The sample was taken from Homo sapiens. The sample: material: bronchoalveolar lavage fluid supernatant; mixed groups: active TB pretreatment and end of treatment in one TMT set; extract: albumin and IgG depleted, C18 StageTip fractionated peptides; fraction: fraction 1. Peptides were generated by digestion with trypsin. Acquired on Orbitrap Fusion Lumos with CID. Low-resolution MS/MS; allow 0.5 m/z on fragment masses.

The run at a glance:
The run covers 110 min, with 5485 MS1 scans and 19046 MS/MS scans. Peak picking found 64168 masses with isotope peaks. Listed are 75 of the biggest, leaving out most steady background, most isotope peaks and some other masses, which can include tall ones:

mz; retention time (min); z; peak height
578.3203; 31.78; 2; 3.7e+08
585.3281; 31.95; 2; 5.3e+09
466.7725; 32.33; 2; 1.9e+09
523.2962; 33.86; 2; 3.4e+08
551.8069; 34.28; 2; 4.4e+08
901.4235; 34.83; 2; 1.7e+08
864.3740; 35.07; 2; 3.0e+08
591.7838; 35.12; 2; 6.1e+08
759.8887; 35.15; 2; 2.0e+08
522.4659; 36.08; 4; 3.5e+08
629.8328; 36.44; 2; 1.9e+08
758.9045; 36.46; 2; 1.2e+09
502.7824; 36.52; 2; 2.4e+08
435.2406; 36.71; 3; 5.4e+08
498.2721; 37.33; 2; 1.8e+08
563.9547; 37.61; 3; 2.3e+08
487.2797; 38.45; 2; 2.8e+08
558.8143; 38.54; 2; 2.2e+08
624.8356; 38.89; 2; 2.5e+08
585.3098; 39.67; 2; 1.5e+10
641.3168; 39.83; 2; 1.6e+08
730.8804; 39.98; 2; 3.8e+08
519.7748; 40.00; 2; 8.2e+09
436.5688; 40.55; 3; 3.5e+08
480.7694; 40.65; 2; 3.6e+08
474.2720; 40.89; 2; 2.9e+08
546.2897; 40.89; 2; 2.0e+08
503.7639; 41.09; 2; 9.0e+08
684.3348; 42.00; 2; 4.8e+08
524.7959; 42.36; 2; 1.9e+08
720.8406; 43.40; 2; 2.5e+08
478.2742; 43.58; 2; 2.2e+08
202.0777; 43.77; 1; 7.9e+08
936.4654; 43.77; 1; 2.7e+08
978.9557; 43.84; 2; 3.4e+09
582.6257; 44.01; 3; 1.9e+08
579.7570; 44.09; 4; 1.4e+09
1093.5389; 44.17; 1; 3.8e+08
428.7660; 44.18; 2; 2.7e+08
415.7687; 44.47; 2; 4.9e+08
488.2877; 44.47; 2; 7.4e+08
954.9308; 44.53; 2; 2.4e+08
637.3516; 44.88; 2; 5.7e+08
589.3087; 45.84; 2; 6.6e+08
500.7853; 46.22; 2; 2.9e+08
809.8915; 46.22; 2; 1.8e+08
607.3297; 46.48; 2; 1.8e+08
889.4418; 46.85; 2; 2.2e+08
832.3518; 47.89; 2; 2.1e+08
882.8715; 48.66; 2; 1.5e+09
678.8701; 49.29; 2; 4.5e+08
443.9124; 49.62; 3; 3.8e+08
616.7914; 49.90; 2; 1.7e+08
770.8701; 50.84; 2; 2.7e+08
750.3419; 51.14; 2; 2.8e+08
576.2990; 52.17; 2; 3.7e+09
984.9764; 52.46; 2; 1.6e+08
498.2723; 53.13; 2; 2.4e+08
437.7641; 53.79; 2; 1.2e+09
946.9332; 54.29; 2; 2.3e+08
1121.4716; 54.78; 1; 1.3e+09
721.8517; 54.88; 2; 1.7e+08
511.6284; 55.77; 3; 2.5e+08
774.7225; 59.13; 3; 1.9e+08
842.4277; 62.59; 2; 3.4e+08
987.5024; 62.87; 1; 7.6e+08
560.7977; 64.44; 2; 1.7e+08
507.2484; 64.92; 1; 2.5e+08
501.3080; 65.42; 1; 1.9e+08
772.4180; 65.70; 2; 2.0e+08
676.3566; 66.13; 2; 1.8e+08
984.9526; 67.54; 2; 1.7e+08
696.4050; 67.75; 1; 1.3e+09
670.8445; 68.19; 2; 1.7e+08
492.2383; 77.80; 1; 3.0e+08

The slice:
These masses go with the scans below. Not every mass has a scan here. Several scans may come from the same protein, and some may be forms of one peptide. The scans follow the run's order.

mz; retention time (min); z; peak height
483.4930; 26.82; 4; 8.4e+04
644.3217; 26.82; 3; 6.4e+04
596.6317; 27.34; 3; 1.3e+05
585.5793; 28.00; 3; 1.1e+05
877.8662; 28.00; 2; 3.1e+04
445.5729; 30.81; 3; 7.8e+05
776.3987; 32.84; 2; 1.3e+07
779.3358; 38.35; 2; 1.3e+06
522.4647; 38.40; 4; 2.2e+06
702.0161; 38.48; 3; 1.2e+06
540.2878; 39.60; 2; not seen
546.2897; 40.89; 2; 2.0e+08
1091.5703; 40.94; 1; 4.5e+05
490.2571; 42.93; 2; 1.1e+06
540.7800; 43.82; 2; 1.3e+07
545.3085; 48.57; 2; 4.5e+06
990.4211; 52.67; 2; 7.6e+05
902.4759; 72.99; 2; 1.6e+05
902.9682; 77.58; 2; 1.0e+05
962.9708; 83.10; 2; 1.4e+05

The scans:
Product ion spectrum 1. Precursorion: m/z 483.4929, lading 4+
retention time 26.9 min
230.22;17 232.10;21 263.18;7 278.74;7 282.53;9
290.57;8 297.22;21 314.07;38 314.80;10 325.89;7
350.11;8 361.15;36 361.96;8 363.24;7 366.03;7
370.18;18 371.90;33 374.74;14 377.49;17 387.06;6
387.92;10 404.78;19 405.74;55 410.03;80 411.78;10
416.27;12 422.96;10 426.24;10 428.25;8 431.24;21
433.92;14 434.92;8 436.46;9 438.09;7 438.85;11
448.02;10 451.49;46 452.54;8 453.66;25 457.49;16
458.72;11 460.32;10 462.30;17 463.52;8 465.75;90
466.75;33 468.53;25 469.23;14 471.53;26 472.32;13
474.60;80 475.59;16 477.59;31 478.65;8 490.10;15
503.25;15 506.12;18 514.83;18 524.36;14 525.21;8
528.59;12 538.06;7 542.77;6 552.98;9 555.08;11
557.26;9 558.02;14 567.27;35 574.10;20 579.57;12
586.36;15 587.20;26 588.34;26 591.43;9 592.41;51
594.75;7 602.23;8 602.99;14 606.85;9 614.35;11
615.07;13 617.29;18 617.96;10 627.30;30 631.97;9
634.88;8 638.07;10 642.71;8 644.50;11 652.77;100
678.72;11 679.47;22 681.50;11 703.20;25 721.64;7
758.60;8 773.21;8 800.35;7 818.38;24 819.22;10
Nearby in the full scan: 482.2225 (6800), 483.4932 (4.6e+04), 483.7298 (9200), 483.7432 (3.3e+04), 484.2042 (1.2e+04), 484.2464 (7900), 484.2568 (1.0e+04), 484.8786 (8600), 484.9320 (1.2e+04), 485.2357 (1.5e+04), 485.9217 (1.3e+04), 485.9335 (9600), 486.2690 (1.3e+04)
Match: [+229.1629]-GESAEDK[+229.1629]EHEEGR
Assignment confidence: 0.99
Other possibilities: none close
Source protein: Hepatoma-derived growth factor-related protein 2 (HDGFL2, Q7Z4V5)
Marked peaks: 232.10 y2, 361.15 y3, 361.96 y3 M+1, 371.90 y7+++, 416.27 b2, 490.10 y4, 503.25 b3, 567.27 b11+++, 588.34 b7++, 615.07 y8++, 627.30 y5, 652.77 b8++, 679.47 y9++, 800.35 b6-H2O, 818.38 b6, 819.22 b6 M+1

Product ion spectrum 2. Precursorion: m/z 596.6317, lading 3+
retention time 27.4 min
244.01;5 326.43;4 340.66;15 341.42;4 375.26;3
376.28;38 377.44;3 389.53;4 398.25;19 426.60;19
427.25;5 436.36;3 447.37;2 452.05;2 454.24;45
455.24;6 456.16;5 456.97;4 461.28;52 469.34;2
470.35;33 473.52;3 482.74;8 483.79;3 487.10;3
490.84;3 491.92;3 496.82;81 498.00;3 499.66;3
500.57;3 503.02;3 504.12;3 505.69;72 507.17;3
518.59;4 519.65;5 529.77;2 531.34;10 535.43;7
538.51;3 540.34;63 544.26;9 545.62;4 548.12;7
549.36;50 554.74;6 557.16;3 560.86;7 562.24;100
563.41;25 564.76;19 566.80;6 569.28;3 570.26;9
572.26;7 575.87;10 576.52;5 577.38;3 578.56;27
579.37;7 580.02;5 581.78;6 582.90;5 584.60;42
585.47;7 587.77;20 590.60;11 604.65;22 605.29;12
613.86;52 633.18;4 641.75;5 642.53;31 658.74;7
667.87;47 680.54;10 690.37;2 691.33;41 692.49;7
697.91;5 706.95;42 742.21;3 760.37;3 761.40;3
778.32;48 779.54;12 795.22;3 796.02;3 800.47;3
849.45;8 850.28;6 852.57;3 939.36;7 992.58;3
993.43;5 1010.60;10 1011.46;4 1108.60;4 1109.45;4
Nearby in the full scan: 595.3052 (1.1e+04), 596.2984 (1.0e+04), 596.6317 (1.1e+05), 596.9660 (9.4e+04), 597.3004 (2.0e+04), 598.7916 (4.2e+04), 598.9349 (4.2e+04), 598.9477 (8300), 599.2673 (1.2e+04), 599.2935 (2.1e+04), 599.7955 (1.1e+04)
Match: [+229.1629]-SHPEDGSASEGEK[+229.1629]
Assignment confidence: 0.99
Other possibilities: none close
Source protein: Coiled-coil domain-containing protein 40 (CCDC40, Q4G0X9)
Marked peaks: 340.66 b4++, 376.28 y1, 377.44 y1 M+1, 398.25 b5++, 426.60 b6++, 454.24 b2, 455.24 b2 M+1, 461.28 b7-H2O++, 470.35 b7++, 505.69 b8++, 540.34 b9-H2O++, 544.26 y3-H2O, 549.36 b9++, 554.74 y9++, 562.24 y3, 563.41 y3 M+1, 590.60 prec-H2O+++, 604.65 b10-H2O++, 613.86 b10++, 642.53 b11++, 667.87 y11++, 691.33 y4, 692.49 y4 M+1, 706.95 b12++, 760.37 y5-H2O, 778.32 y5, 849.45 y6, 850.28 y6 M+1, 939.36 b7, 993.43 y8, 1108.60 y9

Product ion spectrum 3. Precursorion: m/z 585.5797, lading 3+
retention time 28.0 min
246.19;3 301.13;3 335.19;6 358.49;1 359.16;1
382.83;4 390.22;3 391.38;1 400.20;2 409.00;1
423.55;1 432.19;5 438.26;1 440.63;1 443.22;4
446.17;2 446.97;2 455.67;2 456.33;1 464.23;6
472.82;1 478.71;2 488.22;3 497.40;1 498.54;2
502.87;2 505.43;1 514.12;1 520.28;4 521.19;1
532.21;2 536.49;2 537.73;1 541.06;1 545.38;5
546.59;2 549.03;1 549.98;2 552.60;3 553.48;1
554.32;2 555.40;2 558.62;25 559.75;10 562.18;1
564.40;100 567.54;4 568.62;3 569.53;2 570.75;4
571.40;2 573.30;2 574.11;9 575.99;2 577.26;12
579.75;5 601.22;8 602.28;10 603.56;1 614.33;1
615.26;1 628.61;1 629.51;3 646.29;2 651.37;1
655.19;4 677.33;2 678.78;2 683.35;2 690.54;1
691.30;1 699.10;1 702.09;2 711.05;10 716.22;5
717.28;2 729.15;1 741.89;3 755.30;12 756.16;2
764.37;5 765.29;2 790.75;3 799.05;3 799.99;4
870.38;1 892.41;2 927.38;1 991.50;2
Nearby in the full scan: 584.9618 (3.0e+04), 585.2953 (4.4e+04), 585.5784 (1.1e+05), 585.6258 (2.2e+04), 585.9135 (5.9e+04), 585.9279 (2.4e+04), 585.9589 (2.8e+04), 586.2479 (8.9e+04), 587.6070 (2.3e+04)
Match: [+229.1629]-C[+57.0215]PN[+0.9840]NM[+15.9949]QYHEC[+57.0215]R
Assignment confidence: 0.95
Other possibilities: none close
Source protein: Mucin-5AC (MUC5AC, P98088)
Marked peaks: 335.19 y2, 382.83 y5++, 390.22 b1, 391.38 b1 M+1, 432.19 b5++, 446.17 y3-H2O, 464.23 y3, 520.28 y7++, 577.26 y8++, 601.22 y4, 602.28 b3, 646.29 b8++, 683.35 y10++, 711.05 b9++, 764.37 y5, 765.29 y5 M+1, 892.41 y6, 991.50 b6

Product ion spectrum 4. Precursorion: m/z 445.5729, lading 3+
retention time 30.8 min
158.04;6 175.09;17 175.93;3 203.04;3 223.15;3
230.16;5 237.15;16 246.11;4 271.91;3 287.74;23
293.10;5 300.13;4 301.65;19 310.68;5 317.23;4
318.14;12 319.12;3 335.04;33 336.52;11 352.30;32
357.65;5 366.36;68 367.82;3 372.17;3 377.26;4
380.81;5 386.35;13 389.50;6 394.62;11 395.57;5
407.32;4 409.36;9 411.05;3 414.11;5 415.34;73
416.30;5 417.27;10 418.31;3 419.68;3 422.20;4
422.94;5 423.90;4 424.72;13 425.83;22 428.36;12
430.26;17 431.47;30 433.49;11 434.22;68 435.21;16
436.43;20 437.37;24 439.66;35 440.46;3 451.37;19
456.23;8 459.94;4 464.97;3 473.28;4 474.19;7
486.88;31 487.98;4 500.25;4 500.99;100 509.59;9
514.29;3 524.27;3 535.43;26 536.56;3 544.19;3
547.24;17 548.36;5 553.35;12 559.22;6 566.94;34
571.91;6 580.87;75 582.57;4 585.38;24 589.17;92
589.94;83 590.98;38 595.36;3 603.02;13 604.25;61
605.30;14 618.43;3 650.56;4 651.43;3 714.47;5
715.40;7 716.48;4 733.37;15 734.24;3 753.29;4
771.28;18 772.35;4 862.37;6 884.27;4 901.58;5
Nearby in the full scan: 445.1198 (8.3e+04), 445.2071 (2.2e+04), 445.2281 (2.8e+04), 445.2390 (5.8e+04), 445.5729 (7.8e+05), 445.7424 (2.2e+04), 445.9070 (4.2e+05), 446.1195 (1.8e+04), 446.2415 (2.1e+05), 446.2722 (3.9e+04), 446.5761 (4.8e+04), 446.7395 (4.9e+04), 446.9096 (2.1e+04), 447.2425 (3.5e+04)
Match: [+229.1629]-SREEGLVC[+57.0215]R
Assignment confidence: 0.99
Other possibilities: none close
Source protein: Mucin-5AC (MUC5AC, P98088)
Marked peaks: 175.09 y1, 237.15 b2++, 301.65 b3++, 318.14 y2-NH3, 335.04 y2, 366.36 b4++, 394.62 b5++, 431.47 y7++, 434.22 y3, 435.21 y3 M+1, 439.66 prec-H2O+++, 451.37 b6++, 473.28 b2, 500.99 b7++, 509.59 y8++, 547.24 y4, 548.36 y4 M+1, 580.87 b8++, 604.25 y5, 605.30 y5 M+1, 733.37 y6, 734.24 y6 M+1, 862.37 y7, 901.58 b6

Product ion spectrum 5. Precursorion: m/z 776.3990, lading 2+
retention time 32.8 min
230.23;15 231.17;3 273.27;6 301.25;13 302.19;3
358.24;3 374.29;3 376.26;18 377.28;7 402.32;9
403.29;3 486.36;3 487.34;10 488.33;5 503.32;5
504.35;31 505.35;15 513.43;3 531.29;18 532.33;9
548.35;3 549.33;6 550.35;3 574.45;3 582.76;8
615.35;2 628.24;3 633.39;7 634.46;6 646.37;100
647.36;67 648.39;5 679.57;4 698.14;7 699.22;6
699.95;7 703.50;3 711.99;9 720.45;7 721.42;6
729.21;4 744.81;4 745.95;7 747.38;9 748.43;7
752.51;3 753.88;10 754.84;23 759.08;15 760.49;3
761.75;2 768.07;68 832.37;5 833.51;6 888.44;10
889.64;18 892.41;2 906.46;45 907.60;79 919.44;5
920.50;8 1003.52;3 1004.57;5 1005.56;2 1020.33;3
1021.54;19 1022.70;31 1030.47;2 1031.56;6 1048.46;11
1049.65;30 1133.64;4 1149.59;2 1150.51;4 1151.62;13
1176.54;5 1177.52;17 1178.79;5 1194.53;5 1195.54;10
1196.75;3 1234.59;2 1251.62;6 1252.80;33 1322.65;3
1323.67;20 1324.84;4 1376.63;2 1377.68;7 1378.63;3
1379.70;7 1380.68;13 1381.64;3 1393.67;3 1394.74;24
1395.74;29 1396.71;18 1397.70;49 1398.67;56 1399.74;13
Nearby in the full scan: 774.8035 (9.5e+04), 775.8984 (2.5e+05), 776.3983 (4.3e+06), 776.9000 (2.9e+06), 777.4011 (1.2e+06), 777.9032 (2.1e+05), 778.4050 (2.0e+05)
Match: [+229.1629]-ATEDEGSEQK[+229.1629]
Assignment confidence: 0.99
Other possibilities: none close
Source protein: Antithrombin-III (SERPINC1, P01008)
Marked peaks: 273.27 a1, 301.25 b1, 358.24 y1-H2O, 374.29 a2, 376.26 y1, 402.32 b2, 403.29 b2 M+1, 486.36 y2-H2O, 487.34 y2-NH3, 503.32 a3, 504.35 y2, 513.43 b3-H2O, 531.29 b3, 615.35 y3-H2O, 628.24 b4-H2O, 633.39 y3, 646.37 b4, 720.45 y4, 747.38 a5, 760.49 y5-NH3, 832.37 b6, 888.44 y6-H2O, 906.46 y6, 919.44 b7, 1003.52 y7-H2O, 1004.57 y7-NH3, 1005.56 y7-NH3 M+1, 1021.54 y7, 1030.47 b8-H2O, 1048.46 b8, 1150.51 y8, 1176.54 b9, 1234.59 y9-NH3, 1251.62 y9

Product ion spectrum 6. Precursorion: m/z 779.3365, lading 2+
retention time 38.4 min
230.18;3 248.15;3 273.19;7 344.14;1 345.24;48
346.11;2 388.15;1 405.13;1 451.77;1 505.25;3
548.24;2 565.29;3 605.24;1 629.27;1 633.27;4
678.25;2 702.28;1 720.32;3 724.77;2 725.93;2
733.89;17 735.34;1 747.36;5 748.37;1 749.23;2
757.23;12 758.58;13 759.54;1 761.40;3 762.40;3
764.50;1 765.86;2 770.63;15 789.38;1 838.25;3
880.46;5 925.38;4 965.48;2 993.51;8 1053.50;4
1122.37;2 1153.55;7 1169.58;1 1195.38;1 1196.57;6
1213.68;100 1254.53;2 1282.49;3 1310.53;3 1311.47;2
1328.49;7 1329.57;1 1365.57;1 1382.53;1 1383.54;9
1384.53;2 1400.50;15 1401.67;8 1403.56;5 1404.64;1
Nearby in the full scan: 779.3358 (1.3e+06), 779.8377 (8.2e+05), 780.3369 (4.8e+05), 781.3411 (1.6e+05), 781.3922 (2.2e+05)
Match: [+229.1629]-N[+0.9840]C[+57.0215]QSC[+57.0215]LC[+57.0215]TER
Assignment confidence: 0.99
Other possibilities: none close
Source protein: Mucin-5AC (MUC5AC, P98088)
Marked peaks: 345.24 b1, 505.25 b2, 548.24 y4-NH3, 565.29 y4, 633.27 b3, 720.32 b4, 770.63 prec-H2O++, 838.25 y6, 880.46 b5, 925.38 y7, 993.51 b6, 1053.50 y8, 1153.55 b7, 1196.57 y9-NH3, 1213.68 y9, 1254.53 b8, 1365.57 b9-H2O, 1383.54 b9, 1384.53 b9 M+1

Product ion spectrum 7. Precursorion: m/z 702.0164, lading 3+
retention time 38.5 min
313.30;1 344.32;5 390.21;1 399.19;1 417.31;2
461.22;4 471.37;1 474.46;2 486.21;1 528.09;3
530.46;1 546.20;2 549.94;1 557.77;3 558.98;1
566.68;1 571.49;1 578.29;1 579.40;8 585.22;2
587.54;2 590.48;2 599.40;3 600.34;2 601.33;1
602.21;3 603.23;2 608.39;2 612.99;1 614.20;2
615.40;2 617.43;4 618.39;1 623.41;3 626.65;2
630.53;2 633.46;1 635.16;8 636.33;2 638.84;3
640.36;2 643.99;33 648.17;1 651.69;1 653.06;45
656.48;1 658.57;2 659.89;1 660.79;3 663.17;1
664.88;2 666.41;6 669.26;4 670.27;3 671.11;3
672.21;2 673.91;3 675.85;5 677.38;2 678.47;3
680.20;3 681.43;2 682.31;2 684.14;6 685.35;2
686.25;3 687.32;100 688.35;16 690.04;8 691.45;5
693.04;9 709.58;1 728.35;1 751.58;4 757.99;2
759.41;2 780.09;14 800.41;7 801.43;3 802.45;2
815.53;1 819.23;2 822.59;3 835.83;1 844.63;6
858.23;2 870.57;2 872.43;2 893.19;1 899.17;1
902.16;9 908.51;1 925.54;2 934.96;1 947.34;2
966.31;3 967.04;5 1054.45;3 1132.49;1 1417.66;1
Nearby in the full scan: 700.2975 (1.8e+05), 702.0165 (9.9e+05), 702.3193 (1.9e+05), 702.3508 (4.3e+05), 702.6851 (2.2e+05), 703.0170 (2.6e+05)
Match: ATEDEGSEQK[+229.1629]IPEATNR
Assignment confidence: 0.99
Other possibilities: none close
Source protein: Antithrombin-III (SERPINC1, P01008)
Marked peaks: 344.32 y6++, 417.31 b4, 461.22 y4, 528.09 b5-H2O, 546.20 b5, 579.40 y8++, 585.22 b6-H2O, 653.06 b10++, 669.26 y6-H2O, 687.32 y6, 688.35 y6 M+1, 751.58 y11++, 757.99 b12++, 780.09 y12++, 800.41 y7, 801.43 y7 M+1, 822.59 b13++, 844.63 y13++, 902.16 y14++

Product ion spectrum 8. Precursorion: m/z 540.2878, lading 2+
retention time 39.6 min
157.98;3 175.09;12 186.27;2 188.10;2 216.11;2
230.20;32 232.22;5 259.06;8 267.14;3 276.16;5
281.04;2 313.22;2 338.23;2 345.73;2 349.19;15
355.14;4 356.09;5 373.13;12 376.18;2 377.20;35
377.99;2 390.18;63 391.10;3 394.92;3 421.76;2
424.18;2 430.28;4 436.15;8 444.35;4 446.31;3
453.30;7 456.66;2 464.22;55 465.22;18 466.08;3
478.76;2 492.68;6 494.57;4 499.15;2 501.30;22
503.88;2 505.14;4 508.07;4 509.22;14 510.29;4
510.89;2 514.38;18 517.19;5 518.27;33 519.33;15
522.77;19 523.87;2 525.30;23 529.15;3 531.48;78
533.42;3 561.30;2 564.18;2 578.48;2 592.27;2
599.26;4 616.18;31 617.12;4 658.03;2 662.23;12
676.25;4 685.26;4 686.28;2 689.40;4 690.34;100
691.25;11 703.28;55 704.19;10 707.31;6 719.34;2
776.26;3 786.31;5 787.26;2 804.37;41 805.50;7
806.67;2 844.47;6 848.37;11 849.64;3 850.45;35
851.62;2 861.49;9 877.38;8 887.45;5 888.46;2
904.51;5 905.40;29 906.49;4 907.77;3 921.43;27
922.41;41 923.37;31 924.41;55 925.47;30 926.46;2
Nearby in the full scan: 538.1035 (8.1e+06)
Match: [+229.1629]-FSPENTR
Assignment confidence: 0.99
Other possibilities: none close
Source protein: Antithrombin-III (SERPINC1, P01008)
Marked peaks: 175.09 y1, 259.06 y2-NH3, 276.16 y2, 349.19 a1, 373.13 y3-NH3, 377.20 b1, 390.18 y3, 391.10 y3 M+1, 436.15 a2, 446.31 b2-H2O, 464.22 b2, 465.22 b2 M+1, 501.30 y4-H2O, 531.48 prec-H2O++, 561.30 b3, 599.26 y5-NH3, 616.18 y5, 617.12 y5 M+1, 685.26 y6-H2O, 690.34 b4, 691.25 b4 M+1, 703.28 y6, 704.19 y6 M+1, 786.31 b5-H2O, 804.37 b5, 805.50 b5 M+1, 877.38 a6, 887.45 b6-H2O, 905.40 b6, 906.49 b6 M+1

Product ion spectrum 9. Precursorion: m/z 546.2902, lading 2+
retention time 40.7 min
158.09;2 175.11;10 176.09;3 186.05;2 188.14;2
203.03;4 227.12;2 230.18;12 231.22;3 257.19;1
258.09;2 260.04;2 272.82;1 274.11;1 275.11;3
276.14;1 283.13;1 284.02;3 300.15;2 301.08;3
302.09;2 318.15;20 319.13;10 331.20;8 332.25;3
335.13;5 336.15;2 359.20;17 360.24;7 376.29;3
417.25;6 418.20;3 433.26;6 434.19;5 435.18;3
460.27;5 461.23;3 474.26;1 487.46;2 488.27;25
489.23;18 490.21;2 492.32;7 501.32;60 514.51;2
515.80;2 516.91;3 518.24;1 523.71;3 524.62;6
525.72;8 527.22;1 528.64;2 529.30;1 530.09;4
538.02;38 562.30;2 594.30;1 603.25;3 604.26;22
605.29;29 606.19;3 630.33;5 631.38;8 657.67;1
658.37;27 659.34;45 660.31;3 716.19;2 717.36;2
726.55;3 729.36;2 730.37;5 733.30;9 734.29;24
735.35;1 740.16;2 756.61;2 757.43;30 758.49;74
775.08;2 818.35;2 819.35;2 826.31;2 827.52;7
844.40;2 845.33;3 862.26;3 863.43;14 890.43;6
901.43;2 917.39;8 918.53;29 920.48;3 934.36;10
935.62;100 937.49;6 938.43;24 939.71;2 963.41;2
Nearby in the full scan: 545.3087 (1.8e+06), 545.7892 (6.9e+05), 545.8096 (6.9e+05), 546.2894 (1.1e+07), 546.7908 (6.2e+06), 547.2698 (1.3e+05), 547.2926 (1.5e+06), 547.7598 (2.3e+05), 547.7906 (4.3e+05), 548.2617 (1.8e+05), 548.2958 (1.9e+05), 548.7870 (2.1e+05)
Compared with scan 4, this peptide measures about 243.13 Da lighter. Shared peaks include scan 4's y1, y2, y3, y5 and y6. Shifted by that mass: that scan's b6 to 658.37 (b4 here).
Match: [+229.1629]-EEGLVC[+57.0215]R
Assignment confidence: 0.99
Other possibilities: none close
Source protein: Mucin-5AC (MUC5AC, P98088)
Marked peaks: 158.09 y1-NH3, 175.11 y1, 318.15 y2-NH3, 331.20 a1, 335.13 y2, 359.20 b1, 417.25 y3-NH3, 434.19 y3, 460.27 a2, 488.27 b2, 604.26 y5, 630.33 a4, 658.37 b4, 733.30 y6, 757.43 b5, 917.39 b6

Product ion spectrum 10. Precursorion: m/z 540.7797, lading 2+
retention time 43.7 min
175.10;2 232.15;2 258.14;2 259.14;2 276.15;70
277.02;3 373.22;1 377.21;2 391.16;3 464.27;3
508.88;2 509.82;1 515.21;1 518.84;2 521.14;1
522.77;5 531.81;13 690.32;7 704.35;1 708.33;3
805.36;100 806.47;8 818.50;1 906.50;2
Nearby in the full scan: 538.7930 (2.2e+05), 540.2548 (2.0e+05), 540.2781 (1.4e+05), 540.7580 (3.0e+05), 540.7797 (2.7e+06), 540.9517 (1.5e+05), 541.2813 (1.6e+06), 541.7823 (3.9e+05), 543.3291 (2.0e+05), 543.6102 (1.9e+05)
Relative to scan 8, the neutral mass is about 0.98 Da heavier. Shared peaks include that scan's b1, b2, b4, y1 and y2.
Match: [+229.1629]-FSPEN[+0.9840]TR
Assignment confidence: 0.99
Other possibilities: none close
Source protein: Antithrombin-III (SERPINC1, P01008)
Marked peaks: 175.10 y1, 258.14 y2-H2O, 259.14 y2-NH3, 276.15 y2, 377.21 b1, 391.16 y3, 464.27 b2, 531.81 prec-H2O++, 690.32 b4, 805.36 b5, 806.47 b5 M+1, 906.50 b6

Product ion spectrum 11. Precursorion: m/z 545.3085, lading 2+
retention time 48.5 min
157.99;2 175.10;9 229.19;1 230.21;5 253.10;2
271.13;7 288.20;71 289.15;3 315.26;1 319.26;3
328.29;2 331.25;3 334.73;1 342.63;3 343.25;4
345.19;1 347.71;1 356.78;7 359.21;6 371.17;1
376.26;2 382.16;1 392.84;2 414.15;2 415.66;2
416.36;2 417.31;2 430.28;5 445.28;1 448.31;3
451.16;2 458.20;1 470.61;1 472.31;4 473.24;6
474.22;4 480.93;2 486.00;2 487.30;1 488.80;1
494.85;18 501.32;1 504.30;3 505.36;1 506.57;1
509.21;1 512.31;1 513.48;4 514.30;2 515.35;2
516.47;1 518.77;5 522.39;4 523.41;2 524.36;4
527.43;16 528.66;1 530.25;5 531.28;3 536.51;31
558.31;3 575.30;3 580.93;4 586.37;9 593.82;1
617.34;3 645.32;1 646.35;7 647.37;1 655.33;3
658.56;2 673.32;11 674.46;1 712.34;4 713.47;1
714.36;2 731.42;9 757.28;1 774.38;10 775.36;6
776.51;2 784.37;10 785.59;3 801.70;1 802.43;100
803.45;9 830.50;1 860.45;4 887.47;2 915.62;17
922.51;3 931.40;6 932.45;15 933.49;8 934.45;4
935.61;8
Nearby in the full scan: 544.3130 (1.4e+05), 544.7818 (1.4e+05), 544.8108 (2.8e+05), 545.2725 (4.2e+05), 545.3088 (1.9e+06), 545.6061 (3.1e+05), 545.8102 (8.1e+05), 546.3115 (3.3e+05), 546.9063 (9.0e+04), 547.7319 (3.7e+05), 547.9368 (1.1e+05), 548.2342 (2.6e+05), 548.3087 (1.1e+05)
Match: [+229.1629]-ENLSELR
Assignment confidence: 0.98
Other possibilities: none close
Source protein: Transmembrane channel-like protein 5 (TMC5, Q6UXY8)
Marked peaks: 175.10 y1, 271.13 y2-NH3, 288.20 y2, 331.25 a1, 359.21 b1, 417.31 y3, 473.24 b2, 504.30 y4, 505.36 y4 M+1, 536.51 prec-H2O++, 558.31 a3, 586.37 b3, 617.34 y5, 655.33 b4-H2O, 673.32 b4, 674.46 b4 M+1, 731.42 y6, 774.38 a5, 784.37 b5-H2O, 802.43 b5, 803.45 b5 M+1, 887.47 a6, 915.62 b6

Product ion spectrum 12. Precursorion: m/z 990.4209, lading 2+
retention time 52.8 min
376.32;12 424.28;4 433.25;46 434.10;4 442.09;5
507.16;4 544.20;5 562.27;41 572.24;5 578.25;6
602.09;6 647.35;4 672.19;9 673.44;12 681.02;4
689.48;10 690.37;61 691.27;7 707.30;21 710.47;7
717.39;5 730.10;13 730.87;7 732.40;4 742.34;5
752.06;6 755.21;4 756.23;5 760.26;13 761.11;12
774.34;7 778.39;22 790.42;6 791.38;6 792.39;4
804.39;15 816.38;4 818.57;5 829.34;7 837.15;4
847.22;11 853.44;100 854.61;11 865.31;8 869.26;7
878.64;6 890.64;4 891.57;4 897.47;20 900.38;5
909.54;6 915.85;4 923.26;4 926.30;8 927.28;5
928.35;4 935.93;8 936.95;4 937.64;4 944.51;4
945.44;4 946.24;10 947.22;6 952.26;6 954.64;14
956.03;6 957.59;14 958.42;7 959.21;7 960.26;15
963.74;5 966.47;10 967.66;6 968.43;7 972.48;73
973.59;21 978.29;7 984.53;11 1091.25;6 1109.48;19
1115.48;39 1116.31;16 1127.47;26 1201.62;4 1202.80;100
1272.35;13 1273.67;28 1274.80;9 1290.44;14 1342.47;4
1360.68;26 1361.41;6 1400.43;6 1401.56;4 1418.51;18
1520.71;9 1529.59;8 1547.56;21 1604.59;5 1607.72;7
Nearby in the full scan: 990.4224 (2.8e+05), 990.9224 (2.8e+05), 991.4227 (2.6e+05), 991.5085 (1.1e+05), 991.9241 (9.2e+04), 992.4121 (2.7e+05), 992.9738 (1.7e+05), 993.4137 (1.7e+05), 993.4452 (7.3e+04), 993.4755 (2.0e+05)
Match: ADGESC[+57.0215]SASMMYQEGK[+229.1629]
Assignment confidence: 0.99
Other possibilities: none close
Source protein: Antithrombin-III (SERPINC1, P01008)
Marked peaks: 376.32 y1, 433.25 y2, 434.10 y2 M+1, 442.09 b5-H2O, 562.27 y3, 673.44 y4-NH3, 690.37 y4, 691.27 y4 M+1, 707.30 b7, 760.26 b8-H2O, 778.39 b8, 804.39 y12++, 847.22 b9-H2O, 853.44 y5, 854.61 y5 M+1, 865.31 b9, 897.47 y14++, 966.47 y6-H2O, 967.66 y6-H2O M+1, 978.29 b10-H2O, 984.53 y6, 1109.48 b11-H2O, 1115.48 y7, 1116.31 y7 M+1, 1127.47 b11, 1202.80 y8, 1272.35 b12-H2O, 1273.67 y9, 1274.80 y9 M+1, 1290.44 b12, 1360.68 y10, 1400.43 b13-H2O, 1418.51 b13, 1520.71 y11, 1529.59 b14-H2O, 1547.56 b14, 1604.59 b15, 1607.72 y12

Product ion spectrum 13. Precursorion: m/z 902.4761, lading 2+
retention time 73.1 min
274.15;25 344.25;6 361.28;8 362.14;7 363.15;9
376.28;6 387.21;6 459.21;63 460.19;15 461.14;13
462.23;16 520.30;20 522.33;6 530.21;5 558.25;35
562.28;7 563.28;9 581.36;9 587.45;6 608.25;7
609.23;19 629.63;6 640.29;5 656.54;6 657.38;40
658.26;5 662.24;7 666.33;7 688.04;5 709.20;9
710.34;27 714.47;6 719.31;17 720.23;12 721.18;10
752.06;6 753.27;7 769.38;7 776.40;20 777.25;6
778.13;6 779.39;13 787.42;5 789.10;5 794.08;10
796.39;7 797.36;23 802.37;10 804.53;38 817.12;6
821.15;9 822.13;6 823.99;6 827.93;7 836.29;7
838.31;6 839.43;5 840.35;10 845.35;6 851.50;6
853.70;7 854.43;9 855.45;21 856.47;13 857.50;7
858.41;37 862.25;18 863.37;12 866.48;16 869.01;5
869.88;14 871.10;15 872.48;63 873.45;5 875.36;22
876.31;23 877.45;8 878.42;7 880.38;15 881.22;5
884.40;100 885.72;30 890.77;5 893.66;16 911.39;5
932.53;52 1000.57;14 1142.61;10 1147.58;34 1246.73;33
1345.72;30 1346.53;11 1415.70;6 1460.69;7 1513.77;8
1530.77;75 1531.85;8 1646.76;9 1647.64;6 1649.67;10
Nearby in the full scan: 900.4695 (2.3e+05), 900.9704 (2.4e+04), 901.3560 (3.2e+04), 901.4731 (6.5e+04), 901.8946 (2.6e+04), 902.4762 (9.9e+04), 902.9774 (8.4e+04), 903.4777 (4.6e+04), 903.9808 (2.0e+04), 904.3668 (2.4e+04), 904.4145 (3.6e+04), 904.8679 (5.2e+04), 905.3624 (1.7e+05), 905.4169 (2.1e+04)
Match: [+229.1629]-NDVVFQPISGEDVR
Assignment confidence: 0.99
Other possibilities: none close
Source protein: Mucin-4 (MUC4, Q99102)
Marked peaks: 274.15 y2, 344.25 b1, 459.21 b2, 460.19 b2 M+1, 558.25 b3, 640.29 b4-NH3, 657.38 b4, 658.26 b4 M+1, 662.24 y6, 776.40 a5, 787.42 b5-NH3, 804.53 b5, 854.43 y8-H2O, 855.45 y8-NH3, 856.47 y8-NH3 M+1, 872.48 y8, 873.45 y8 M+1, 893.66 prec-H2O++, 932.53 b6, 1000.57 y9, 1142.61 b8, 1147.58 y10, 1246.73 y11, 1345.72 y12, 1346.53 y12 M+1, 1415.70 b11, 1460.69 y13, 1513.77 b12-NH3, 1530.77 b12, 1531.85 b12 M+1

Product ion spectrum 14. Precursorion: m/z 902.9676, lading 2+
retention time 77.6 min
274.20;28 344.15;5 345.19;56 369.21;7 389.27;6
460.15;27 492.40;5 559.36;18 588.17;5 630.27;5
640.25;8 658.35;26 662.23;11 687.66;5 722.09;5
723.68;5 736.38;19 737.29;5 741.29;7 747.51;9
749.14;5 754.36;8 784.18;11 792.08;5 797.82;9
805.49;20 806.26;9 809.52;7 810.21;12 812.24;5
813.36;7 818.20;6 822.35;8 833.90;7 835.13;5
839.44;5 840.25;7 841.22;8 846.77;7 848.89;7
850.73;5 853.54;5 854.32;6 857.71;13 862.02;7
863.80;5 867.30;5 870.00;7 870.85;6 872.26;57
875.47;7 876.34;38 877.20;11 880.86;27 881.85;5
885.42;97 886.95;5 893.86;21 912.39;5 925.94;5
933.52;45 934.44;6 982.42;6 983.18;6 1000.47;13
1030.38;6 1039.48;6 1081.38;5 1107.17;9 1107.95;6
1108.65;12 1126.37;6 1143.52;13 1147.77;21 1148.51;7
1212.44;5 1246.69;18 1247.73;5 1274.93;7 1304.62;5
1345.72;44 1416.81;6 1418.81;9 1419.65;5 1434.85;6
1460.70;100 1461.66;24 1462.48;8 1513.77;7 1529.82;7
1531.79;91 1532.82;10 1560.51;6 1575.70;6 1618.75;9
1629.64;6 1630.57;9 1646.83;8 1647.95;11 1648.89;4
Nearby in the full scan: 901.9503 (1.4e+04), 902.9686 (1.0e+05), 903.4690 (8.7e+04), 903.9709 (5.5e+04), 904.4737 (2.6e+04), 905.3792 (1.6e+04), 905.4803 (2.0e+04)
Relative to scan 13, the neutral mass is about 0.98 Da heavier. Recurring here: scan 13's y2, y6, y8, y9, y10, y11, y12 and y13.
Match: [+229.1629]-N[+0.9840]DVVFQPISGEDVR
Assignment confidence: 0.98
Other possibilities: none close
Source protein: Mucin-4 (MUC4, Q99102)
Marked peaks: 274.20 y2, 345.19 b1, 389.27 y3, 460.15 b2, 559.36 b3, 630.27 a4, 640.25 b4-H2O, 658.35 b4, 662.23 y6, 805.49 b5, 872.26 y8, 893.86 prec-H2O++, 933.52 b6, 934.44 b6 M+1, 982.42 y9-H2O, 1000.47 y9, 1143.52 b8, 1147.77 y10, 1246.69 y11, 1247.73 y11 M+1, 1345.72 y12, 1416.81 b11, 1460.70 y13, 1461.66 y13 M+1, 1513.77 b12-H2O, 1531.79 b12, 1532.82 b12 M+1

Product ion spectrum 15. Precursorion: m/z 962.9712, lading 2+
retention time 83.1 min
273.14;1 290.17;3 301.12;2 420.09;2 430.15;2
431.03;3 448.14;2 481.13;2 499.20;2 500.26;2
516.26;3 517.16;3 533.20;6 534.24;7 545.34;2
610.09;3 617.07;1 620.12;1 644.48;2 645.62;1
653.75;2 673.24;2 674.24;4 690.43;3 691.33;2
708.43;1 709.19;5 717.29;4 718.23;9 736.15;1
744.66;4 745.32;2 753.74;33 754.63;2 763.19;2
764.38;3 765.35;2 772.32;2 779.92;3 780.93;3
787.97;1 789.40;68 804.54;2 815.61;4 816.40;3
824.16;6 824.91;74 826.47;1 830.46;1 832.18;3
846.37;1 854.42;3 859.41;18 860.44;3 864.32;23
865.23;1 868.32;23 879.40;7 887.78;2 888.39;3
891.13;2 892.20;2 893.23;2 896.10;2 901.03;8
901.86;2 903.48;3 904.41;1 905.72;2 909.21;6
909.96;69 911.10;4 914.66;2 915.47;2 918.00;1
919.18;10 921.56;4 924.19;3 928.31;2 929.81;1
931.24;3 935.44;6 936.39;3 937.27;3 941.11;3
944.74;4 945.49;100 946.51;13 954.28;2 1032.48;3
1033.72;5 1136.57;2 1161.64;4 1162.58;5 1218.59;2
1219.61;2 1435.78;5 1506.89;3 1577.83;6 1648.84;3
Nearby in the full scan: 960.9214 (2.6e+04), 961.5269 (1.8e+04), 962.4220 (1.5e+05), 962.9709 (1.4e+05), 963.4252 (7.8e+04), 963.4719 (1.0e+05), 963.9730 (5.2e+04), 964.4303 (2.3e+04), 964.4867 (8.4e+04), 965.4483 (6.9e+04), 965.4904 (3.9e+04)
Match: [+229.1629]-AFLEVNEEGSEAAASTA
Assignment confidence: 0.90
Other possibilities: none close
Source protein: Antithrombin-III (SERPINC1, P01008)
Marked peaks: 448.14 b2, 690.43 b4, 764.38 y9, 765.35 y9 M+1, 789.40 b5, 903.48 b6, 904.41 b6 M+1, 1032.48 b7, 1161.64 b8

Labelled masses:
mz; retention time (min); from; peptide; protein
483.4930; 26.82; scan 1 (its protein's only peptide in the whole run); [+229.1629]-GESAEDK[+229.1629]EHEEGR; HDGFL2 (rests on one peptide)
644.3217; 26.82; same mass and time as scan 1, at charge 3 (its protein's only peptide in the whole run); [+229.1629]-GESAEDK[+229.1629]EHEEGR; HDGFL2 (rests on one peptide)
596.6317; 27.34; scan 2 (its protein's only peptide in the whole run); [+229.1629]-SHPEDGSASEGEK[+229.1629]; CCDC40 (rests on one peptide)
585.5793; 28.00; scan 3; [+229.1629]-C[+57.0215]PN[+0.9840]NM[+15.9949]QYHEC[+57.0215]R; MUC5AC
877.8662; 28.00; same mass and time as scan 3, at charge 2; [+229.1629]-C[+57.0215]PN[+0.9840]NM[+15.9949]QYHEC[+57.0215]R; MUC5AC
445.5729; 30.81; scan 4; [+229.1629]-SREEGLVC[+57.0215]R; MUC5AC
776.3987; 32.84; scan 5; [+229.1629]-ATEDEGSEQK[+229.1629]; SERPINC1
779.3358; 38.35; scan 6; [+229.1629]-N[+0.9840]C[+57.0215]QSC[+57.0215]LC[+57.0215]TER; MUC5AC
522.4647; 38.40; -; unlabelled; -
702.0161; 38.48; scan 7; ATEDEGSEQK[+229.1629]IPEATNR; SERPINC1
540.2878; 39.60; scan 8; [+229.1629]-FSPENTR; SERPINC1
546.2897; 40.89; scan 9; [+229.1629]-EEGLVC[+57.0215]R; MUC5AC
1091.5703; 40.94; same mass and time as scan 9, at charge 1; [+229.1629]-EEGLVC[+57.0215]R; MUC5AC
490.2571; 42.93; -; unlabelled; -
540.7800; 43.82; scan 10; [+229.1629]-FSPEN[+0.9840]TR; SERPINC1
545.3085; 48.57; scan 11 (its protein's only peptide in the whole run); [+229.1629]-ENLSELR; TMC5 (rests on one peptide)
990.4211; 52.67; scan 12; ADGESC[+57.0215]SASMMYQEGK[+229.1629]; SERPINC1
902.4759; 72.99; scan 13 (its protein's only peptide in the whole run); [+229.1629]-NDVVFQPISGEDVR; MUC4 (rests on one peptide)
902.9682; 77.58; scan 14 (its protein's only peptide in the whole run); [+229.1629]-N[+0.9840]DVVFQPISGEDVR; MUC4 (rests on one peptide)
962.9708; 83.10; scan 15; [+229.1629]-AFLEVNEEGSEAAASTA; SERPINC1

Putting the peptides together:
- Scans 3, 4, 6 and 9: 4 peptides of Mucin-5AC (MUC5AC, P98088). These scans cover residues 338-348, 1255-1264 and 1812-1820 of its 5654 residues.
- Scans 5, 7, 8, 10, 12 and 15: 5 peptides of Antithrombin-III (SERPINC1, P01008). These scans cover residues 62-78, 261-267, 274-289 and 403-419 of its 464 residues.